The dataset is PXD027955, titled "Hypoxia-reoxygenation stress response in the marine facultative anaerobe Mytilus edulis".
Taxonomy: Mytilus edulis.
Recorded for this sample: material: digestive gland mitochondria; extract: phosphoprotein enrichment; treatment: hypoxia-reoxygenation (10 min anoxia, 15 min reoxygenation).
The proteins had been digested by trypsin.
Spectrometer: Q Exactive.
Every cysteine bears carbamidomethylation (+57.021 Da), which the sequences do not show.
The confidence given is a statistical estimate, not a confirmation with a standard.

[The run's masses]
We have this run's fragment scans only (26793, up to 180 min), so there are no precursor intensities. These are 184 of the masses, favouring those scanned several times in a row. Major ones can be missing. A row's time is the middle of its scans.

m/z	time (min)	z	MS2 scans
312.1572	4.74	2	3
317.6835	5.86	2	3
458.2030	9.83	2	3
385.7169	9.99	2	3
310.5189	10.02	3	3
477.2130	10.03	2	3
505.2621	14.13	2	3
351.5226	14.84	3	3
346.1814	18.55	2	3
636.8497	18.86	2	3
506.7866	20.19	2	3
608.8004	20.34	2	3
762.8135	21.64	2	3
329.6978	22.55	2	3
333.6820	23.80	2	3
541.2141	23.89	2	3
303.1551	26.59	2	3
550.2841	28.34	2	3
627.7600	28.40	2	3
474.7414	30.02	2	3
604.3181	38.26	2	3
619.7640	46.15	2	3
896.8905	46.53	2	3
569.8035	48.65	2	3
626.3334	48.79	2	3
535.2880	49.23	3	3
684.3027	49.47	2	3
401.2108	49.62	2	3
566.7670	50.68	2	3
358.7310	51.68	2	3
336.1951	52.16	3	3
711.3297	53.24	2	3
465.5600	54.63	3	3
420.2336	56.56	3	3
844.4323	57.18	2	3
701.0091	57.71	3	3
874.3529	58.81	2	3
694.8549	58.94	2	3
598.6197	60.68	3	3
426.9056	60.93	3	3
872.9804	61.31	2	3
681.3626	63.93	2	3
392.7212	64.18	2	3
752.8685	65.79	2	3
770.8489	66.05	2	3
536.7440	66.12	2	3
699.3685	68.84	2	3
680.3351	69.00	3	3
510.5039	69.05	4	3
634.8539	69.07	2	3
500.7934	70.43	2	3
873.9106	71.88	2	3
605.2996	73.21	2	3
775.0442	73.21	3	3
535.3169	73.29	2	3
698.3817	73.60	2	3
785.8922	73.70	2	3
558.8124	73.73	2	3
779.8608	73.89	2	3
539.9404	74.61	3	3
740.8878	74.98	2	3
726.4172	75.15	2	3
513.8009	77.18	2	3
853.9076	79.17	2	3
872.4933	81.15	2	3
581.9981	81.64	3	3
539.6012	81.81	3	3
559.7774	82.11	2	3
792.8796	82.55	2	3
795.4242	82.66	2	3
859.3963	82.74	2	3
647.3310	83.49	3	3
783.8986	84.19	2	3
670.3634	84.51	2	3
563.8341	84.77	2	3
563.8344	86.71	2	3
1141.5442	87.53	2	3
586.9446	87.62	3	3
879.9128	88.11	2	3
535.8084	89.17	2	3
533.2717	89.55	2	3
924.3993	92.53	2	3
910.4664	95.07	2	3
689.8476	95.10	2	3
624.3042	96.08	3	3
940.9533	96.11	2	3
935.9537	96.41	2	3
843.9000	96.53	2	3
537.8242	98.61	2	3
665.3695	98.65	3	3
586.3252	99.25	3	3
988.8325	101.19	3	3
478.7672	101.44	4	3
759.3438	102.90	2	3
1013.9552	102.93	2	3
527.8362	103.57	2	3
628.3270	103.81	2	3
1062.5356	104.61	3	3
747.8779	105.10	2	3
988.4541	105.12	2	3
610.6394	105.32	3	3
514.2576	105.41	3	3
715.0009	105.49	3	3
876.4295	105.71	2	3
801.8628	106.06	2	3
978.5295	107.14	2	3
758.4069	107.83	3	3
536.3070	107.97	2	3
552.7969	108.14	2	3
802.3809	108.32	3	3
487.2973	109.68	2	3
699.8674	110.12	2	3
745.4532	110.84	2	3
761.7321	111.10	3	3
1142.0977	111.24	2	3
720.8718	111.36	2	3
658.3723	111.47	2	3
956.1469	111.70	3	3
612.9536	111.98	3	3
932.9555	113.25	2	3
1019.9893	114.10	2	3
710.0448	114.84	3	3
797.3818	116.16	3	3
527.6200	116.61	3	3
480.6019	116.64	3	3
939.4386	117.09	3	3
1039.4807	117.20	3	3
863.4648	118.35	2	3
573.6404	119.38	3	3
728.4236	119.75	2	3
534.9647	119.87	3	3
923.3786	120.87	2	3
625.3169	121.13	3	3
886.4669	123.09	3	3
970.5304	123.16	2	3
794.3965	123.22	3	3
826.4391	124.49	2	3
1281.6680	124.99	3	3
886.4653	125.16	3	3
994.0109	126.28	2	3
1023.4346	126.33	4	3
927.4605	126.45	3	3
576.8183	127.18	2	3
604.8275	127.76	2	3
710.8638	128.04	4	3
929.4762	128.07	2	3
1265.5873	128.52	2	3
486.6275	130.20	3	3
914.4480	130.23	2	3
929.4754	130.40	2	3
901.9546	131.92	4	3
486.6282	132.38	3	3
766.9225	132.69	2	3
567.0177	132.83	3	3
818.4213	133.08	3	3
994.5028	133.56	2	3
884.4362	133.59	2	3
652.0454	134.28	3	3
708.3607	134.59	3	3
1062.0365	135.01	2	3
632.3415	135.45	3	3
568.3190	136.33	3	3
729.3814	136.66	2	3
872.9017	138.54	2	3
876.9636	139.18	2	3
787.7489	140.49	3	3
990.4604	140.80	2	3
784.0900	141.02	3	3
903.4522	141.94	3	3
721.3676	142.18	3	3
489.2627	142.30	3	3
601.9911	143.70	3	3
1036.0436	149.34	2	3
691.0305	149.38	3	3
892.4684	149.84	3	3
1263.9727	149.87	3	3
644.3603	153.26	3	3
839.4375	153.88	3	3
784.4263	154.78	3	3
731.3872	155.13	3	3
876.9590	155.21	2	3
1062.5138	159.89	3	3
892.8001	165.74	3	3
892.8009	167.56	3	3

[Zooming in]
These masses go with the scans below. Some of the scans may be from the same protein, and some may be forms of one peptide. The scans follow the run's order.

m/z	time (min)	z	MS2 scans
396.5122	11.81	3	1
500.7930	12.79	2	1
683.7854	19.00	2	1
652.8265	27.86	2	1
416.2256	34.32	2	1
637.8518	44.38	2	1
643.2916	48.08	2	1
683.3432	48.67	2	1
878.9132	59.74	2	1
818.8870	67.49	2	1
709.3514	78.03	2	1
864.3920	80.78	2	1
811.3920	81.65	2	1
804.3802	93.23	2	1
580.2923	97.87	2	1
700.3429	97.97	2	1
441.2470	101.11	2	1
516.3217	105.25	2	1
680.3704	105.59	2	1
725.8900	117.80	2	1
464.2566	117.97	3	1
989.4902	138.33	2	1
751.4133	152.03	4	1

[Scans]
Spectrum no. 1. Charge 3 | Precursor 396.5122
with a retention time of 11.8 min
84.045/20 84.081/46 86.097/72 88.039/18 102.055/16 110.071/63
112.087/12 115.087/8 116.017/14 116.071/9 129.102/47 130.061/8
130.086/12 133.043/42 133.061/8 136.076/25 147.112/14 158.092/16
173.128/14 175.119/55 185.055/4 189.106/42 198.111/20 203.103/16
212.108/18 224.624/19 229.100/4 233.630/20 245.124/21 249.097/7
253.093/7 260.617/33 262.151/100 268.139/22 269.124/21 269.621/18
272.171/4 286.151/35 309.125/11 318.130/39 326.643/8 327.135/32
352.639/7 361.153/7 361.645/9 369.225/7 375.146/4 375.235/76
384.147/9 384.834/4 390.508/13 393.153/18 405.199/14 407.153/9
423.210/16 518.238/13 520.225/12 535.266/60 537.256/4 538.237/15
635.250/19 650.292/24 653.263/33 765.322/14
Ion assignments: no ion series assigned
ID: none found

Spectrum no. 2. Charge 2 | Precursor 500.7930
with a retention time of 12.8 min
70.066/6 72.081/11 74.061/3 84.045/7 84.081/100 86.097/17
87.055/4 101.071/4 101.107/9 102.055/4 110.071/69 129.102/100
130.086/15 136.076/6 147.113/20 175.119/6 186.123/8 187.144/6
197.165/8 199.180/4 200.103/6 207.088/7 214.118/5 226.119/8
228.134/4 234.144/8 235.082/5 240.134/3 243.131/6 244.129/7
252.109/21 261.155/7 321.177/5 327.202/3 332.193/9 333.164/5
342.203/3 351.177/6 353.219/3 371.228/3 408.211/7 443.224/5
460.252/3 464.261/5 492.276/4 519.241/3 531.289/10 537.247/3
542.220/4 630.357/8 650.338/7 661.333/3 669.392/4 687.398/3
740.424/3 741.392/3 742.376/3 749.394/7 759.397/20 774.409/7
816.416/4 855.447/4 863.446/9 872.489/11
Ion assignments: 147.113 -> y1; 261.155 -> y2; 332.193 -> y3; 460.252 -> y4; 531.289 -> y5; 630.357 -> y6; 759.397 -> y7; 872.489 -> y8; 371.228 -> b3; 669.392 -> b6; 740.424 -> b7; 129.102 -> y1-H2O; 130.086 -> y1-NH3; 244.129 -> y2-NH3; 443.224 -> y4-NH3; 741.392 -> y7-H2O; 742.376 -> y7-NH3; 855.447 -> y8-NH3; 353.219 -> b3-H2O; 101.107 -> a1; 492.276 -> p-NH3++; 342.203 -> internal-LEV; 72.081 -> V immonium; 84.045 -> E-H2O immonium; 84.081 -> K-NH3 immonium; 86.097 -> L/I immonium; 87.055 -> N immonium; 101.071 -> Q immonium; 102.055 -> E immonium
ID: KLEVAQANK
Confidence in the match: 99%
From: Dynactin subunit 1 (MEDL_2336, A0A8S3PUC1)
Further peaks fit a co-eluting peptide: HNVLESSSK [z=2] - 234.144 -> y2; 252.109 -> b2; 321.177 -> y3; 351.177 -> b3; 408.211 -> y4; 464.261 -> b4; 537.247 -> y5; 650.338 -> y6; 863.446 -> y8

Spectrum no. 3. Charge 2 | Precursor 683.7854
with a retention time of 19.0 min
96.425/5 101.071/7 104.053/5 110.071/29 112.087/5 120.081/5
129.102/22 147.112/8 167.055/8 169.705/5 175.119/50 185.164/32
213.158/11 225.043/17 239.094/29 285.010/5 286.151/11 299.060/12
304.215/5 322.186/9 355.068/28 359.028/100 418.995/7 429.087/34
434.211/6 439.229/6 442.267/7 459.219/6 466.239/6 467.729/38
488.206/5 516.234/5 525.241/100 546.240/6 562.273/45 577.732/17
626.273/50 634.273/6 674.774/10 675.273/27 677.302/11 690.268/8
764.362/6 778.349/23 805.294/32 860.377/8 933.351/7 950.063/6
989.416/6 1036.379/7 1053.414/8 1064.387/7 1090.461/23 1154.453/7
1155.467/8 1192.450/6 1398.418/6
Ion assignments: 175.119 -> y1; 562.273 -> y4; 677.302 -> y5; 778.349 -> y6; 467.729 -> y7++; 525.241 -> y8++; 626.273 -> y10++; 690.268 -> b6; 805.294 -> b7; 933.351 -> b8; 1064.387 -> b9; 1192.450 -> b10; 286.151 -> y2-NH3; 459.219 -> y7-NH3++; 516.234 -> y8-H2O++; 674.774 -> p-H2O++; 675.273 -> p-NH3++; 488.206 -> internal-DDRT; 101.071 -> Q immonium; 104.053 -> M immonium; 112.087 -> R-NH3 immonium
ID: DSDDRTDQMQR
Confidence in the match: 99%
From: Dynactin subunit 1 (MEDL_2336, A0A8S3PUC1)

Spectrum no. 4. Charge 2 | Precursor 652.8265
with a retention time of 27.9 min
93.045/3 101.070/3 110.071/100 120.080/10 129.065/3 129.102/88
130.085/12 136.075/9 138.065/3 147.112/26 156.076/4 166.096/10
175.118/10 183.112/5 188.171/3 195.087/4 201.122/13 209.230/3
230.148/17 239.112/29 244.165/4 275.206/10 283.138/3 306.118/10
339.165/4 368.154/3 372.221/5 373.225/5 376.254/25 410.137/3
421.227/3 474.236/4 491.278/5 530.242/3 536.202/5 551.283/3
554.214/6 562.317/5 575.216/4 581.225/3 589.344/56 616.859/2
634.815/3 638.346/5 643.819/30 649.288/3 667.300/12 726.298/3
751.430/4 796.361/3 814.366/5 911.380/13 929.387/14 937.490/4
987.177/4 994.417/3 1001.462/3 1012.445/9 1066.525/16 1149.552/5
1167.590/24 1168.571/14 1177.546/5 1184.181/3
Ion assignments: 147.112 -> y1; 275.206 -> y2; 376.254 -> y3; 491.278 -> y4; 638.346 -> y5; 751.430 -> y6; 937.490 -> y8; 1066.525 -> y9; 1167.590 -> y10; 239.112 -> b2; 368.154 -> b3; 554.214 -> b5; 667.300 -> b6; 814.366 -> b7; 929.387 -> b8; 129.102 -> y1-H2O; 130.085 -> y1-NH3; 536.202 -> b5-H2O; 649.288 -> b6-H2O; 796.361 -> b7-H2O; 911.380 -> b8-H2O; 643.819 -> p-H2O++; 230.148 -> internal-TK; 110.071 -> H immonium; 120.080 -> F immonium
ID: HTEGEIFDTKK
Confidence in the match: 99%
From: Large ribosomal subunit protein eL6 (MEDL_52327, A0A8S3U1X6)

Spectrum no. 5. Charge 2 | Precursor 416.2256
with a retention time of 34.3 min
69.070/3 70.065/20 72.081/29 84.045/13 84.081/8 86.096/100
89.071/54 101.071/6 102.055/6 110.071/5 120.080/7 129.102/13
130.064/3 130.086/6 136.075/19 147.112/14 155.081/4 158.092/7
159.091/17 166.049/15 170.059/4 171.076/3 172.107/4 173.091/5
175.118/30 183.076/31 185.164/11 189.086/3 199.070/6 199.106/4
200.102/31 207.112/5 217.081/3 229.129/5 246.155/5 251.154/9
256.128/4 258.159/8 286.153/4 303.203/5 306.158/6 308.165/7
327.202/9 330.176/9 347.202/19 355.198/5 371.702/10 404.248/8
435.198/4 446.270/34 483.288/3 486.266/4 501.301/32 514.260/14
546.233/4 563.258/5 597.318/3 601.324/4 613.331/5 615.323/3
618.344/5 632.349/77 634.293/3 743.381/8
Ion assignments: 175.118 -> y1; 246.155 -> y2; 347.202 -> y3; 446.270 -> y4; 632.349 -> y5; 200.102 -> b2; 158.092 -> y1-NH3; 229.129 -> y2-NH3; 330.176 -> y3-NH3; 615.323 -> y5-NH3; 308.165 -> y5-NH3++; 743.381 -> y6-NH3; 371.702 -> y6-H2O++; 183.076 -> b2-NH3; 172.107 -> a2; 155.081 -> internal-TA-H2O; 173.091 -> internal-TA; 258.159 -> internal-WV-CO; 286.153 -> internal-WV; 72.081 -> V immonium; 84.045 -> Q-NH3 immonium; 101.071 -> Q immonium; 159.091 -> W immonium
ID: AQWVTAR
Confidence in the match: 99%
From: NDUFS7 (MEDL_3861, A0A8S3PWV8)

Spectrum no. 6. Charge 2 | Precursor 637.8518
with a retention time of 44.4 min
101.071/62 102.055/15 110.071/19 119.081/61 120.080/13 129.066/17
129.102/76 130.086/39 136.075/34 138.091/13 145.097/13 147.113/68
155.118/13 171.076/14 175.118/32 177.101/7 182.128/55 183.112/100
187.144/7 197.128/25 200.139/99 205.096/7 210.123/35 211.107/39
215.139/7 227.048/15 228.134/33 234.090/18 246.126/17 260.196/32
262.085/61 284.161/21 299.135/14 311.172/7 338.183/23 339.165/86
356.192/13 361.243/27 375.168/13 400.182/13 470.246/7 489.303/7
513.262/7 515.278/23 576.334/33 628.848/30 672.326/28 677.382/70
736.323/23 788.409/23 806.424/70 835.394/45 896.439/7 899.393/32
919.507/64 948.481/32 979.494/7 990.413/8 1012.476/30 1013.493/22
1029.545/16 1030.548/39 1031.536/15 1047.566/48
Ion assignments: 147.113 -> y1; 260.196 -> y2; 361.243 -> y3; 489.303 -> y4; 576.334 -> y5; 677.382 -> y6; 806.424 -> y7; 919.507 -> y8; 1047.566 -> y9; 228.134 -> b2; 356.192 -> b3; 129.102 -> y1-H2O; 130.086 -> y1-NH3; 788.409 -> y7-H2O; 1030.548 -> y9-NH3; 515.278 -> y9-H2O++; 210.123 -> b2-H2O; 211.107 -> b2-NH3; 338.183 -> b3-H2O; 339.165 -> b3-NH3; 896.439 -> b8-H2O; 101.071 -> a1; 200.139 -> a2; 628.848 -> p-H2O++; 187.144 -> internal-TI-CO; 197.128 -> internal-TI-H2O; 215.139 -> internal-TI; 102.055 -> E immonium
ID: QVQLETSQTIK
Confidence in the match: 99%
From: VAPA (MEDL_3446, A0A8S3PYA0)

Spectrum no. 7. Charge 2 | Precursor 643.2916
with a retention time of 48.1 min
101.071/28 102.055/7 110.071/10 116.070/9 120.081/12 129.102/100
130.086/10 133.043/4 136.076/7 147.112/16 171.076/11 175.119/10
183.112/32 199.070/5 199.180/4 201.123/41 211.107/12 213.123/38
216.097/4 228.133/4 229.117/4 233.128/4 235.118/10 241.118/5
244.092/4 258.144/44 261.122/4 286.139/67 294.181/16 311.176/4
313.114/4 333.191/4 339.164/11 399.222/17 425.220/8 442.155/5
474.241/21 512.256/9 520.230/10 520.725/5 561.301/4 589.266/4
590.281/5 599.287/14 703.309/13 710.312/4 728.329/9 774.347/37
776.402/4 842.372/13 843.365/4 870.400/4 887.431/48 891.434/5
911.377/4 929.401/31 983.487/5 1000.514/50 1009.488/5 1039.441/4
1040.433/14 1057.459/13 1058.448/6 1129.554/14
Ion assignments: 147.112 -> y1; 294.181 -> y2; 425.220 -> y3; 512.256 -> y4; 599.287 -> y5; 728.329 -> y6; 842.372 -> y7; 929.401 -> y8; 1057.459 -> y9; 229.117 -> b2; 129.102 -> y1-H2O; 130.086 -> y1-NH3; 710.312 -> y6-H2O; 1039.441 -> y9-H2O; 1040.433 -> y9-NH3; 520.230 -> y9-H2O++; 520.725 -> y9-NH3++; 211.107 -> b2-H2O; 339.164 -> b3-H2O; 102.055 -> a1; 201.123 -> a2; 101.071 -> Q immonium; 120.081 -> F immonium
ID: EVQSNESSMFK
Confidence in the match: 99%
From: Actin-modulator (MEDL_13894, A0A8S3R204)

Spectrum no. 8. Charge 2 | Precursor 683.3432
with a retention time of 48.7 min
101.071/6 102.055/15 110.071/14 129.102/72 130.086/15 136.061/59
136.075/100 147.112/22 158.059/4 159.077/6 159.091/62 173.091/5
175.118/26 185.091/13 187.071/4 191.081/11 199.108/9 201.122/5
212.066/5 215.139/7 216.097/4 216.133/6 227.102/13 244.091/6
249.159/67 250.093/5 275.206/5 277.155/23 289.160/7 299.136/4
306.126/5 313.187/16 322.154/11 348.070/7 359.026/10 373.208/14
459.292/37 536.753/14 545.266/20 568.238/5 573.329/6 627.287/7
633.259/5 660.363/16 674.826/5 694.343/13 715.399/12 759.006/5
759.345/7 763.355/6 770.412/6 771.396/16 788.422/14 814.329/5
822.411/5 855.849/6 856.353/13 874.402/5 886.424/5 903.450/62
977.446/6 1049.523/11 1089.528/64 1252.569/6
Ion assignments: 175.118 -> y1; 694.343 -> y5; 822.411 -> y6; 1049.523 -> y8; 216.097 -> b2; 771.396 -> b7; 299.136 -> b3-H2O; 674.826 -> p-NH3++; 101.071 -> Q immonium; 102.055 -> E immonium; 136.075 -> Y immonium
ID: NTTNLQVEYQR
Confidence in the match: 60%
From: protein-tyrosine-phosphatase (MEDL_43989, A0A8S3TQK1), if the peptide is right

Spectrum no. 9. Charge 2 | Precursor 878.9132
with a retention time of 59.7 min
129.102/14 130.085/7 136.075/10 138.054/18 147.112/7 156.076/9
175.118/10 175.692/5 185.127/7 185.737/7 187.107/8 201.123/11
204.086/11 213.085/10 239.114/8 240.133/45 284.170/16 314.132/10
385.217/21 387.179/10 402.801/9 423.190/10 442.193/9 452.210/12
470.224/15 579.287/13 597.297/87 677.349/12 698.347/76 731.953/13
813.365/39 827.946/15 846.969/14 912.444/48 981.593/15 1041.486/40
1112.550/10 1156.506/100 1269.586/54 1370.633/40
Ion assignments: 147.112 -> y1; 284.170 -> y2; 385.217 -> y3; 597.297 -> y5; 698.347 -> y6; 813.365 -> y7; 912.444 -> y8; 1041.486 -> y9; 1156.506 -> y10; 1269.586 -> y11; 1370.633 -> y12; 387.179 -> b4; 129.102 -> y1-H2O; 130.085 -> y1-NH3; 579.287 -> y5-H2O; 240.133 -> b3-H2O; 470.224 -> b5-H2O; 187.107 -> internal-SV; 213.085 -> internal-PD; 239.114 -> internal-TH; 314.132 -> internal-DTP
ID: ASVETLDEVDTPDTHK
Confidence in the match: 99%
From: Actin-modulator (MEDL_13894, A0A8S3R204)

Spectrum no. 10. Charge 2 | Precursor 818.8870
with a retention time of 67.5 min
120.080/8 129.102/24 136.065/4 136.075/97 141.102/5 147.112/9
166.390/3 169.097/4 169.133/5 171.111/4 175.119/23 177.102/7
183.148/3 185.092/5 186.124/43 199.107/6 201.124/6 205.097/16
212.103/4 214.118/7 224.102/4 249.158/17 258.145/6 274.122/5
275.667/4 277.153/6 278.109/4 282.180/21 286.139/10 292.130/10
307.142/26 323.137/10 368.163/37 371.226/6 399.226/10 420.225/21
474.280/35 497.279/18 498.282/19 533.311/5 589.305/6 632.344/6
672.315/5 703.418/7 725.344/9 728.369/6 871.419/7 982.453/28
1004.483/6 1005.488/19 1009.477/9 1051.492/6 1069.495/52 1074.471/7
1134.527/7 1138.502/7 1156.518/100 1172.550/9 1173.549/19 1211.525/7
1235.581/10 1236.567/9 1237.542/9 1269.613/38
Ion assignments: 175.119 -> y1; 474.280 -> y4; 589.305 -> y5; 982.453 -> y8; 1069.495 -> y9; 1156.518 -> y10; 1269.613 -> y11; 205.097 -> b2; 368.163 -> b3; 1051.492 -> y9-H2O; 1138.502 -> y10-H2O; 177.102 -> a2; 201.124 -> internal-LS; 249.158 -> internal-YL-CO; 277.153 -> internal-YL; 120.080 -> F immonium; 136.075 -> Y immonium
ID: GFYLSSYTEDGNKR
Confidence in the match: 99%
From: Aminopeptidase Ey,Puromycin-sensitive aminopeptidase-like protein,Aminopeptidase N (MEDL_624, A0A8S3PQB5)

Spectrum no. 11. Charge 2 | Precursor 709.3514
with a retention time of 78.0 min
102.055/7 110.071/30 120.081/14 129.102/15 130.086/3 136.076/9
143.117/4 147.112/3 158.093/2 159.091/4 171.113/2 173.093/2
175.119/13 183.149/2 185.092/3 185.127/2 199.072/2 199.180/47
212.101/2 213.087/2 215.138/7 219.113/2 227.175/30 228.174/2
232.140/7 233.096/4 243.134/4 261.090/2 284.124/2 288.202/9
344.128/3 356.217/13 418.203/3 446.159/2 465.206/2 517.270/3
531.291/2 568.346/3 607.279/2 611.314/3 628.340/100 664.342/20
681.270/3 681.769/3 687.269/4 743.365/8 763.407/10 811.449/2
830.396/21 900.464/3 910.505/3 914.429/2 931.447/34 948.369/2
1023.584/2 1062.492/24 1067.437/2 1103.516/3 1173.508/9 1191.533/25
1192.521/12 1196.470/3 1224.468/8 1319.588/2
Ion assignments: 175.119 -> y1; 288.202 -> y2; 531.291 -> y4; 628.340 -> y5; 743.365 -> y6; 830.396 -> y7; 931.447 -> y8; 1062.492 -> y9; 1191.533 -> y10; 227.175 -> b2; 356.217 -> b3; 158.093 -> y1-NH3; 611.314 -> y5-NH3; 914.429 -> y8-NH3; 1173.508 -> y10-H2O; 199.180 -> a2; 185.092 -> internal-DP-CO; 212.101 -> internal-PN; 213.087 -> internal-DP; 215.138 -> internal-LE-CO; 233.096 -> internal-MT; 243.134 -> internal-LE; 261.090 -> internal-EM; 102.055 -> E immonium
ID: LLEMTSDPNEIR
Confidence in the match: 99%
From: Aminopeptidase Ey,Puromycin-sensitive aminopeptidase-like protein,Aminopeptidase N (MEDL_624, A0A8S3PQB5)

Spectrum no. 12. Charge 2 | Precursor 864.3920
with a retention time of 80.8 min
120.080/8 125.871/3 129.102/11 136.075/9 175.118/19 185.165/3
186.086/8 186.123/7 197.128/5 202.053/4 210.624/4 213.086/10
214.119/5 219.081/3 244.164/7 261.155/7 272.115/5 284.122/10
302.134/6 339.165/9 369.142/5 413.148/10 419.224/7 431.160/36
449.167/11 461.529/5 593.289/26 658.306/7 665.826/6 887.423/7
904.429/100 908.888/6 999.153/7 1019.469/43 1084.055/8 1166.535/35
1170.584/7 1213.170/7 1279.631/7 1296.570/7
Ion assignments: 261.155 -> y2; 419.224 -> y4; 593.289 -> y6; 904.429 -> y9; 1019.469 -> y10; 1166.535 -> y11; 1279.631 -> y12; 302.134 -> b3; 449.167 -> b4; 129.102 -> y1-H2O; 887.423 -> y9-NH3; 213.086 -> b2-H2O; 284.122 -> b3-H2O; 431.160 -> b4-H2O; 219.081 -> internal-AM(+15.99); 120.080 -> F immonium
ID: ETAM(+15.99)LFDPDVSSASNK
Confidence in the match: 99%
From: Aminopeptidase Ey,Puromycin-sensitive aminopeptidase-like protein,Aminopeptidase N (MEDL_624, A0A8S3PQB5)

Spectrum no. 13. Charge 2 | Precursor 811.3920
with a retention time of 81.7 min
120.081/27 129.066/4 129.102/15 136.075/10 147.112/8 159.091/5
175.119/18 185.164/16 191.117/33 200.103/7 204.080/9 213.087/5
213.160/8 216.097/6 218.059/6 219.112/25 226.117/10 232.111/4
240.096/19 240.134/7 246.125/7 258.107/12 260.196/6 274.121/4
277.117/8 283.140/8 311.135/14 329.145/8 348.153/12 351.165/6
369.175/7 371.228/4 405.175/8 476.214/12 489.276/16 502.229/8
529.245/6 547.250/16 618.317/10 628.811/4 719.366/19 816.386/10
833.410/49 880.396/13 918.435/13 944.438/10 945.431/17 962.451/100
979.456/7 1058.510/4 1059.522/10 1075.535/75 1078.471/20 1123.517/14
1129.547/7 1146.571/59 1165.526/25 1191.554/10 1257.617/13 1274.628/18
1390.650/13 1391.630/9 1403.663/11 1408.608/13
Ion assignments: 175.119 -> y1; 489.276 -> y4; 618.317 -> y5; 719.366 -> y6; 833.410 -> y7; 962.451 -> y8; 1075.535 -> y9; 1146.571 -> y10; 1274.628 -> y11; 1403.663 -> y12; 219.112 -> b2; 348.153 -> b3; 476.214 -> b4; 547.250 -> b5; 816.386 -> y7-NH3; 944.438 -> y8-H2O; 945.431 -> y8-NH3; 1058.510 -> y9-NH3; 1129.547 -> y10-NH3; 628.811 -> y11-H2O++; 191.117 -> a2; 200.103 -> internal-QA; 216.097 -> internal-NT; 240.096 -> internal-EQ-H2O; 258.107 -> internal-EQ; 277.117 -> internal-FE; 311.135 -> internal-EQA-H2O; 329.145 -> internal-EQA; 405.175 -> internal-FEQ; 120.081 -> F immonium
ID: AFEQAIENTESNIR
Confidence in the match: 99%
From: Aminopeptidase Ey,Puromycin-sensitive aminopeptidase-like protein,Aminopeptidase N (MEDL_624, A0A8S3PQB5)

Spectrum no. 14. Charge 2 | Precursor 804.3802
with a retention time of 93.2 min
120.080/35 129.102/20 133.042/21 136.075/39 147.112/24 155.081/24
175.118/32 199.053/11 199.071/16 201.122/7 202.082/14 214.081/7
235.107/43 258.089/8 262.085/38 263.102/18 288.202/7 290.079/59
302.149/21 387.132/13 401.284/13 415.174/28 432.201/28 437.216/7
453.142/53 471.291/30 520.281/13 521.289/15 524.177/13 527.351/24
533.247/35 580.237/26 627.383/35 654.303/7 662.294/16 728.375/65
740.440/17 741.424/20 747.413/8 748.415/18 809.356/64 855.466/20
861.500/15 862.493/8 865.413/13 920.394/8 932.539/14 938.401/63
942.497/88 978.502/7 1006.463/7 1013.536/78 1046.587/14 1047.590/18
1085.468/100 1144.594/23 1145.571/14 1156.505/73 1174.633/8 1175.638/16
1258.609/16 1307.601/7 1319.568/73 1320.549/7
Ion assignments: 175.118 -> y1; 288.202 -> y2; 401.284 -> y3; 627.383 -> y5; 741.424 -> y6; 855.466 -> y7; 942.497 -> y8; 1013.536 -> y9; 1258.609 -> y11; 263.102 -> b2; 1320.549 -> b12; 235.107 -> a2; 120.080 -> F immonium
ID: DFSNMASNNPELLR
Confidence in the match: 99%
From: ACAP (MEDL_44499, A0A8S3TJM5)
Further peaks fit a co-eluting peptide: CEYAFEFETPCR [z=2] - 290.079 -> b2; 432.201 -> y3; 453.142 -> b3; 524.177 -> b4; 533.247 -> y4; 662.294 -> y5; 809.356 -> y6; 938.401 -> y7; 1085.468 -> y8; 1156.505 -> y9; 1319.568 -> y10

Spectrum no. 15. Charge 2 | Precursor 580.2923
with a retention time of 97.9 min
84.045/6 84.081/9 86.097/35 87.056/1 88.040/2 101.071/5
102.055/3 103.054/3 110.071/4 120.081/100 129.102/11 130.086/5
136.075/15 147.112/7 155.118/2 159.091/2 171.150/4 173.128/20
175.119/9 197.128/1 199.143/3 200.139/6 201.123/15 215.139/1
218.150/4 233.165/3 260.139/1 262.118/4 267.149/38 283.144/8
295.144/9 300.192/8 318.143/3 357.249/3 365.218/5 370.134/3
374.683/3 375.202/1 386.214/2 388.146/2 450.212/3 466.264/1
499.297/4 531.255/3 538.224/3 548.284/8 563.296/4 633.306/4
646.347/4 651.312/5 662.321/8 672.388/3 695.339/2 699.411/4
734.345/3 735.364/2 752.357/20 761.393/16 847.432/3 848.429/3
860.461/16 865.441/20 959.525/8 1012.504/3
Ion assignments: 147.112 -> y1; 218.150 -> y2; 365.218 -> y3; 466.264 -> y4; 695.339 -> y6; 752.357 -> y7; 865.441 -> y8; 1012.504 -> y9; 295.144 -> b2; 129.102 -> y1-H2O; 130.086 -> y1-NH3; 200.139 -> y2-H2O; 201.123 -> y2-NH3; 734.345 -> y7-H2O; 847.432 -> y8-H2O; 267.149 -> a2; 388.146 -> internal-GDNT; 84.081 -> K-NH3 immonium; 86.097 -> L/I immonium; 87.056 -> N immonium; 88.040 -> D immonium; 120.081 -> F immonium
ID: FFLGDNTFAK
Confidence in the match: 99%
From: Aminopeptidase Ey,Puromycin-sensitive aminopeptidase-like protein,Aminopeptidase N (MEDL_624, A0A8S3PQB5)

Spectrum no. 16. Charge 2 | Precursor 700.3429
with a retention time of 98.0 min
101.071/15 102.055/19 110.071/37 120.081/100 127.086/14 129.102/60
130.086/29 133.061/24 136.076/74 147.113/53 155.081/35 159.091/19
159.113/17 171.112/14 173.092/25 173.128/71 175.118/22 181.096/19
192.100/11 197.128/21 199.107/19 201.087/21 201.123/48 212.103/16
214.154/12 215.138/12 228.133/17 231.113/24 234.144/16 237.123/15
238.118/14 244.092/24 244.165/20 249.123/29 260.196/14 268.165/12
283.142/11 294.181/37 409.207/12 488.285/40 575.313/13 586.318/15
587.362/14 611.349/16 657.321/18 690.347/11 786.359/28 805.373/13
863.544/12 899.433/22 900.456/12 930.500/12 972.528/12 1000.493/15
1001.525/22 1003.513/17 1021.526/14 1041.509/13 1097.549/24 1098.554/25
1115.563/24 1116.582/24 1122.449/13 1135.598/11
Ion assignments: 147.113 -> y1; 294.181 -> y2; 409.207 -> y3; 657.321 -> y5; 786.359 -> y6; 1000.493 -> y8; 1097.549 -> y9; 201.087 -> b2; 129.102 -> y1-H2O; 130.086 -> y1-NH3; 102.055 -> a1; 173.092 -> a2; 120.081 -> F immonium; 1098.554 -> y9 isotope
ID: EATPTIETFDFK at M+1
Confidence in the match: 99%
From: Dynactin subunit 1 (MEDL_2336, A0A8S3PUC1)

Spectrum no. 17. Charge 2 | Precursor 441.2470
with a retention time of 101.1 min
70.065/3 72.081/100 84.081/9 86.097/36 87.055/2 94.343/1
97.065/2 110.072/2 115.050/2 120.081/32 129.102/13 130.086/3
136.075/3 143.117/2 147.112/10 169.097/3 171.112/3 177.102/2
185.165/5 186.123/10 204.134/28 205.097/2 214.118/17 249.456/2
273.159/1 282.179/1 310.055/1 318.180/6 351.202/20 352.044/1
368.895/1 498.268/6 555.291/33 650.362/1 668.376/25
Ion assignments: 147.112 -> y1; 204.134 -> y2; 351.202 -> y3; 498.268 -> y4; 555.291 -> y5; 668.376 -> y6; 115.050 -> b2; 214.118 -> b3; 129.102 -> y1-H2O; 130.086 -> y1-NH3; 87.055 -> a2; 186.123 -> a3; 143.117 -> internal-LG-CO; 171.112 -> internal-LG; 177.102 -> internal-GF-CO; 205.097 -> internal-GF; 318.180 -> internal-LGF; 72.081 -> V immonium; 84.081 -> K-NH3 immonium; 86.097 -> L/I immonium; 120.081 -> F immonium
ID: GGVLGFFGK
Confidence in the match: 99%
From: Golgi-associated plant pathogenesis-related protein 1 (MEDL_50314, A0A8S3U2W1)

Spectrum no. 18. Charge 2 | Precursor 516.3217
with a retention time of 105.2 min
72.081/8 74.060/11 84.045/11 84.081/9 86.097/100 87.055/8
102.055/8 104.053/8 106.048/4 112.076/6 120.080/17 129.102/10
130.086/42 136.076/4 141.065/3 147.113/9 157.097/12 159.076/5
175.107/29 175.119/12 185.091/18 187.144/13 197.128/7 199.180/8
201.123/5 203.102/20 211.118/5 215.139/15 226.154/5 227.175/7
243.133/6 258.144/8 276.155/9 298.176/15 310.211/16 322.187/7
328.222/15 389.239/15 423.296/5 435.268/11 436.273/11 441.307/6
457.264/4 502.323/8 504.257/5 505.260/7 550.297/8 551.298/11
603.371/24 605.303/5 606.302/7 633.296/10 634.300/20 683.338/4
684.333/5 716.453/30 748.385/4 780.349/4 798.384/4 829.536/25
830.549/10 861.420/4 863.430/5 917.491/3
Ion assignments: 147.113 -> y1; 276.155 -> y2; 389.239 -> y3; 502.323 -> y4; 603.371 -> y5; 716.453 -> y6; 829.536 -> y7; 203.102 -> b2; 129.102 -> y1-H2O; 130.086 -> y1-NH3; 258.144 -> y2-H2O; 185.091 -> b2-H2O; 298.176 -> b3-H2O; 74.060 -> a1; 175.107 -> a2; 187.144 -> internal-TL-CO; 197.128 -> internal-TL-H2O; 199.180 -> internal-LL-CO; 215.139 -> internal-TL; 227.175 -> internal-LL; 243.133 -> internal-LE; 310.211 -> internal-TLL-H2O; 328.222 -> internal-TLL; 441.307 -> internal-LLTL; 457.264 -> internal-TLLE; 84.045 -> E-H2O immonium; 84.081 -> K-NH3 immonium; 86.097 -> L/I immonium; 102.055 -> E immonium
ID: TTLLTLLEK
Confidence in the match: 99%
From: Dynactin subunit 1 (MEDL_2336, A0A8S3PUC1)

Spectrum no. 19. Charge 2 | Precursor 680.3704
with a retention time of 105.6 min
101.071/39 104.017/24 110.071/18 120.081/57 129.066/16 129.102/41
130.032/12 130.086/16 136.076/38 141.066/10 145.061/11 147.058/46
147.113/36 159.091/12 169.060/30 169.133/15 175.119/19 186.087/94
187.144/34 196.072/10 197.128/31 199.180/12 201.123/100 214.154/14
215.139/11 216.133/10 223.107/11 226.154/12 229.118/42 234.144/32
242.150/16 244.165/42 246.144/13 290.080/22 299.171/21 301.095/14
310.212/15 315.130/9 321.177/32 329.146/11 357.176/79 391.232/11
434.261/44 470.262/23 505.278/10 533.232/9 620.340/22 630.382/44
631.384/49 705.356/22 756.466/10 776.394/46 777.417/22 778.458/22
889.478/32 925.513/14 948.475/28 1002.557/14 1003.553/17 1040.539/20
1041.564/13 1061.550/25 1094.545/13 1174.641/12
Ion assignments: 147.113 -> y1; 234.144 -> y2; 434.261 -> y4; 620.340 -> y5; 948.475 -> y8; 1061.550 -> y9; 1174.641 -> y10; 186.087 -> b2; 299.171 -> b3; 129.102 -> y1-H2O; 130.086 -> y1-NH3; 216.133 -> y2-H2O; 169.060 -> b2-NH3; 329.146 -> internal-NDV; 101.071 -> Q immonium; 159.091 -> W immonium
ID: GQILNDVWSLSK
Confidence in the match: 99%
From: a variant or close relative of Aminopeptidase Ey,Puromycin-sensitive aminopeptidase-like protein,Aminopeptidase N (MEDL_624, A0A8S3PQB5)

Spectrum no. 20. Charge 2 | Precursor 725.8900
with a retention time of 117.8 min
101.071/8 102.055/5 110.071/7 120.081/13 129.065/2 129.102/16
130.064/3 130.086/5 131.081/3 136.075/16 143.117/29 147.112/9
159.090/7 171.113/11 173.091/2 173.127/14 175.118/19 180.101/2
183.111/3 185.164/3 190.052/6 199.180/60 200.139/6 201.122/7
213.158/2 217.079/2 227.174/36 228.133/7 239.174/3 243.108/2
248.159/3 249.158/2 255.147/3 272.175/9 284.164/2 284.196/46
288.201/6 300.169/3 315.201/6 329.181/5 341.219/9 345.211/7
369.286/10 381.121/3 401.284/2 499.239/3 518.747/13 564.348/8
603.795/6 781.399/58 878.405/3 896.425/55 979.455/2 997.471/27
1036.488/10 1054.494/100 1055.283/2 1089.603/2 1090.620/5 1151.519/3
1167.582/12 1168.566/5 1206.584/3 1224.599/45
Ion assignments: no ion series assigned
ID: no reliable match

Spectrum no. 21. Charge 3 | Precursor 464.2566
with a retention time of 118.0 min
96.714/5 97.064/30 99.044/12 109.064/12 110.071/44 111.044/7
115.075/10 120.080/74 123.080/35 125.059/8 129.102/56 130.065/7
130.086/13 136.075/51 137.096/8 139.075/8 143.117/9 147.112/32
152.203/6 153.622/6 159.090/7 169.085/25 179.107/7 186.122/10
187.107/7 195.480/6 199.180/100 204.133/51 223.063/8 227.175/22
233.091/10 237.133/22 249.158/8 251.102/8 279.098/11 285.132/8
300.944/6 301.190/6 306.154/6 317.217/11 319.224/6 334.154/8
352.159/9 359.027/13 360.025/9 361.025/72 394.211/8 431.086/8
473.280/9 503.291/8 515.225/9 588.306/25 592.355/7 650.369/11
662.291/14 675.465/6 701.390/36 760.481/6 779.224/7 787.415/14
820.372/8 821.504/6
Ion assignments: 147.112 -> y1; 204.133 -> y2; 317.217 -> y3; 503.291 -> y4; 650.369 -> y5; 787.415 -> y6; 394.211 -> y6++; 227.175 -> b2; 129.102 -> y1-H2O; 130.086 -> y1-NH3; 186.122 -> y2-H2O; 187.107 -> y2-NH3; 199.180 -> a2; 237.133 -> internal-VH; 251.102 -> internal-YD-CO; 279.098 -> internal-YD; 285.132 -> internal-HF; 334.154 -> internal-FW; 352.159 -> internal-DVH; 515.225 -> internal-YDVH; 110.071 -> H immonium; 120.080 -> F immonium; 136.075 -> Y immonium; 159.090 -> W immonium
ID: LLYDVHFWIGK
Confidence in the match: 99%
From: Actin-modulator (MEDL_13894, A0A8S3R204)

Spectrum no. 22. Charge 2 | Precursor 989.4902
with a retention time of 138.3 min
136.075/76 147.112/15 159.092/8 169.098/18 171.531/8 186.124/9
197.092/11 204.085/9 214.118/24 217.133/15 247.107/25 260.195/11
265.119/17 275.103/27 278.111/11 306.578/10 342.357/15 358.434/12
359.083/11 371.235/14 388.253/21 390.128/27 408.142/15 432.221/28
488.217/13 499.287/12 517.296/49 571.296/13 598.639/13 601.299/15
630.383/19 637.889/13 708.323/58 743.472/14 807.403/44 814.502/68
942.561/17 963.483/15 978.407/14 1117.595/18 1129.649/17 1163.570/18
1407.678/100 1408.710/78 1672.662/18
Ion assignments: 147.112 -> y1; 260.195 -> y2; 388.253 -> y3; 517.296 -> y4; 630.383 -> y5; 743.472 -> y6; 814.502 -> y7; 942.561 -> y8; 214.118 -> b2; 499.287 -> y4-H2O; 197.092 -> b2-NH3; 186.124 -> a2; 136.075 -> Y immonium; 159.092 -> W immonium
ID: VNYDDENWQALIEQLK
Confidence in the match: 90%
From: Aminopeptidase Ey,Puromycin-sensitive aminopeptidase-like protein,Aminopeptidase N (MEDL_624, A0A8S3PQB5)

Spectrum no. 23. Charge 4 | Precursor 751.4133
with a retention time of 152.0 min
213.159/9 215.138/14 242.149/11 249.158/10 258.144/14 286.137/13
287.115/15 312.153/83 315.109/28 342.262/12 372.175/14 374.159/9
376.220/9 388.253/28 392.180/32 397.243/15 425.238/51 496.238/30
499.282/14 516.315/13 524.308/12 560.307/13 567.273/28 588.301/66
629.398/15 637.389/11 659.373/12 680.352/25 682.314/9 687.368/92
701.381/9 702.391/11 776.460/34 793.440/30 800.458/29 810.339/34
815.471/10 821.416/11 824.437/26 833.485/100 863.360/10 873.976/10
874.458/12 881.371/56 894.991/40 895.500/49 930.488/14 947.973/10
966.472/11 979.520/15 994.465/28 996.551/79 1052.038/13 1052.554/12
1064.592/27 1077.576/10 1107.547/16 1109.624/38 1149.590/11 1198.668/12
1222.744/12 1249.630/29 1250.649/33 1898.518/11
Ion assignments: 388.253 -> y3; 516.315 -> y4; 629.398 -> y5; 776.460 -> y6; 833.485 -> y7; 996.551 -> y8; 1109.624 -> y9; 894.991 -> y16++; 1052.038 -> y19++; 213.159 -> b2; 524.308 -> b5; 637.389 -> b6; 800.458 -> b7; 258.144 -> y2-NH3; 499.282 -> y4-NH3; 979.520 -> y8-NH3; 312.153 -> internal-PVD; 315.109 -> internal-PGC; 376.220 -> internal-IYV; 392.180 -> internal-DIY; 425.238 -> internal-PVDI; 496.238 -> internal-PPTAE; 567.273 -> internal-PPTAEA; 588.301 -> internal-PVDIY; 687.368 -> internal-PVDIYV; 895.500 -> y16++ isotope
ID: IVPVDIYVPGCPPTAEALLYGFLQLQK at M+1
Confidence in the match: 99%
From: NDUFS7 (MEDL_3861, A0A8S3PWV8)

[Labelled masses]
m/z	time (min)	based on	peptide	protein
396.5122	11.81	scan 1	unlabelled	-
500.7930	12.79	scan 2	KLEVAQANK	Dynactin subunit 1 (A0A8S3PUC1)
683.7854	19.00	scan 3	DSDDRTDQMQR	Dynactin subunit 1 (A0A8S3PUC1)
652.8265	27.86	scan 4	HTEGEIFDTKK	Large ribosomal subunit protein eL6 (A0A8S3U1X6)
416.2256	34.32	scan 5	AQWVTAR	NDUFS7 (A0A8S3PWV8)
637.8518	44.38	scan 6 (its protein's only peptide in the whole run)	QVQLETSQTIK	VAPA (A0A8S3PYA0) (rests on one peptide)
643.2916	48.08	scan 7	EVQSNESSMFK	Actin-modulator (A0A8S3R204)
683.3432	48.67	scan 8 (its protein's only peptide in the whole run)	NTTNLQVEYQR (uncertain)	protein-tyrosine-phosphatase (A0A8S3TQK1), if the peptide is right (rests on one peptide)
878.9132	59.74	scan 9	ASVETLDEVDTPDTHK	Actin-modulator (A0A8S3R204)
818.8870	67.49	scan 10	GFYLSSYTEDGNKR	Aminopeptidase Ey,Puromycin-sensitive aminopeptidase-like protein,Aminopeptidase N (A0A8S3PQB5)
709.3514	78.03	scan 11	LLEMTSDPNEIR	Aminopeptidase Ey,Puromycin-sensitive aminopeptidase-like protein,Aminopeptidase N (A0A8S3PQB5)
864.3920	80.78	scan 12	ETAM(+15.99)LFDPDVSSASNK	Aminopeptidase Ey,Puromycin-sensitive aminopeptidase-like protein,Aminopeptidase N (A0A8S3PQB5)
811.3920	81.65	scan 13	AFEQAIENTESNIR	Aminopeptidase Ey,Puromycin-sensitive aminopeptidase-like protein,Aminopeptidase N (A0A8S3PQB5)
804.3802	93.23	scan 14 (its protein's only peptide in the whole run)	DFSNMASNNPELLR	ACAP (A0A8S3TJM5) (rests on one peptide)
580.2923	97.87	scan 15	FFLGDNTFAK	Aminopeptidase Ey,Puromycin-sensitive aminopeptidase-like protein,Aminopeptidase N (A0A8S3PQB5)
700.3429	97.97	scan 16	EATPTIETFDFK at M+1	Dynactin subunit 1 (A0A8S3PUC1)
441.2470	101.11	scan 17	GGVLGFFGK	Golgi-associated plant pathogenesis-related protein 1 (A0A8S3U2W1)
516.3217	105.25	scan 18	TTLLTLLEK	Dynactin subunit 1 (A0A8S3PUC1)
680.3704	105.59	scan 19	GQILNDVWSLSK	a variant or close relative of Aminopeptidase Ey,Puromycin-sensitive aminopeptidase-like protein,Aminopeptidase N (A0A8S3PQB5)
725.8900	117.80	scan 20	unlabelled	-
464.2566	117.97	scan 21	LLYDVHFWIGK	Actin-modulator (A0A8S3R204)
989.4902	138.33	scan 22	VNYDDENWQALIEQLK	Aminopeptidase Ey,Puromycin-sensitive aminopeptidase-like protein,Aminopeptidase N (A0A8S3PQB5)
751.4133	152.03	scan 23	IVPVDIYVPGCPPTAEALLYGFLQLQK at M+1	NDUFS7 (A0A8S3PWV8)

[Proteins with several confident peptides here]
- Scans 2, 3, 16 and 18: 4 peptides of Dynactin subunit 1 (MEDL_2336, A0A8S3PUC1). These scans cover residues 599-610, 629-637, 1077-1087 and 1249-1257 of its 1593 residues.
- Scans 5 and 23: 2 peptides of NDUFS7 (MEDL_3861, A0A8S3PWV8). These scans cover residues 75-81 and 248-274 of its 289 residues.
- Scans 7, 9 and 21: 3 peptides of Actin-modulator (MEDL_13894, A0A8S3R204). These scans cover residues 89-99, 129-139 and 235-250 of its 368 residues.
- Scans 10, 11, 12, 13, 15, 19 and 22: 7 peptides of Aminopeptidase Ey,Puromycin-sensitive aminopeptidase-like protein,Aminopeptidase N (MEDL_624, A0A8S3PQB5) or of its close relatives.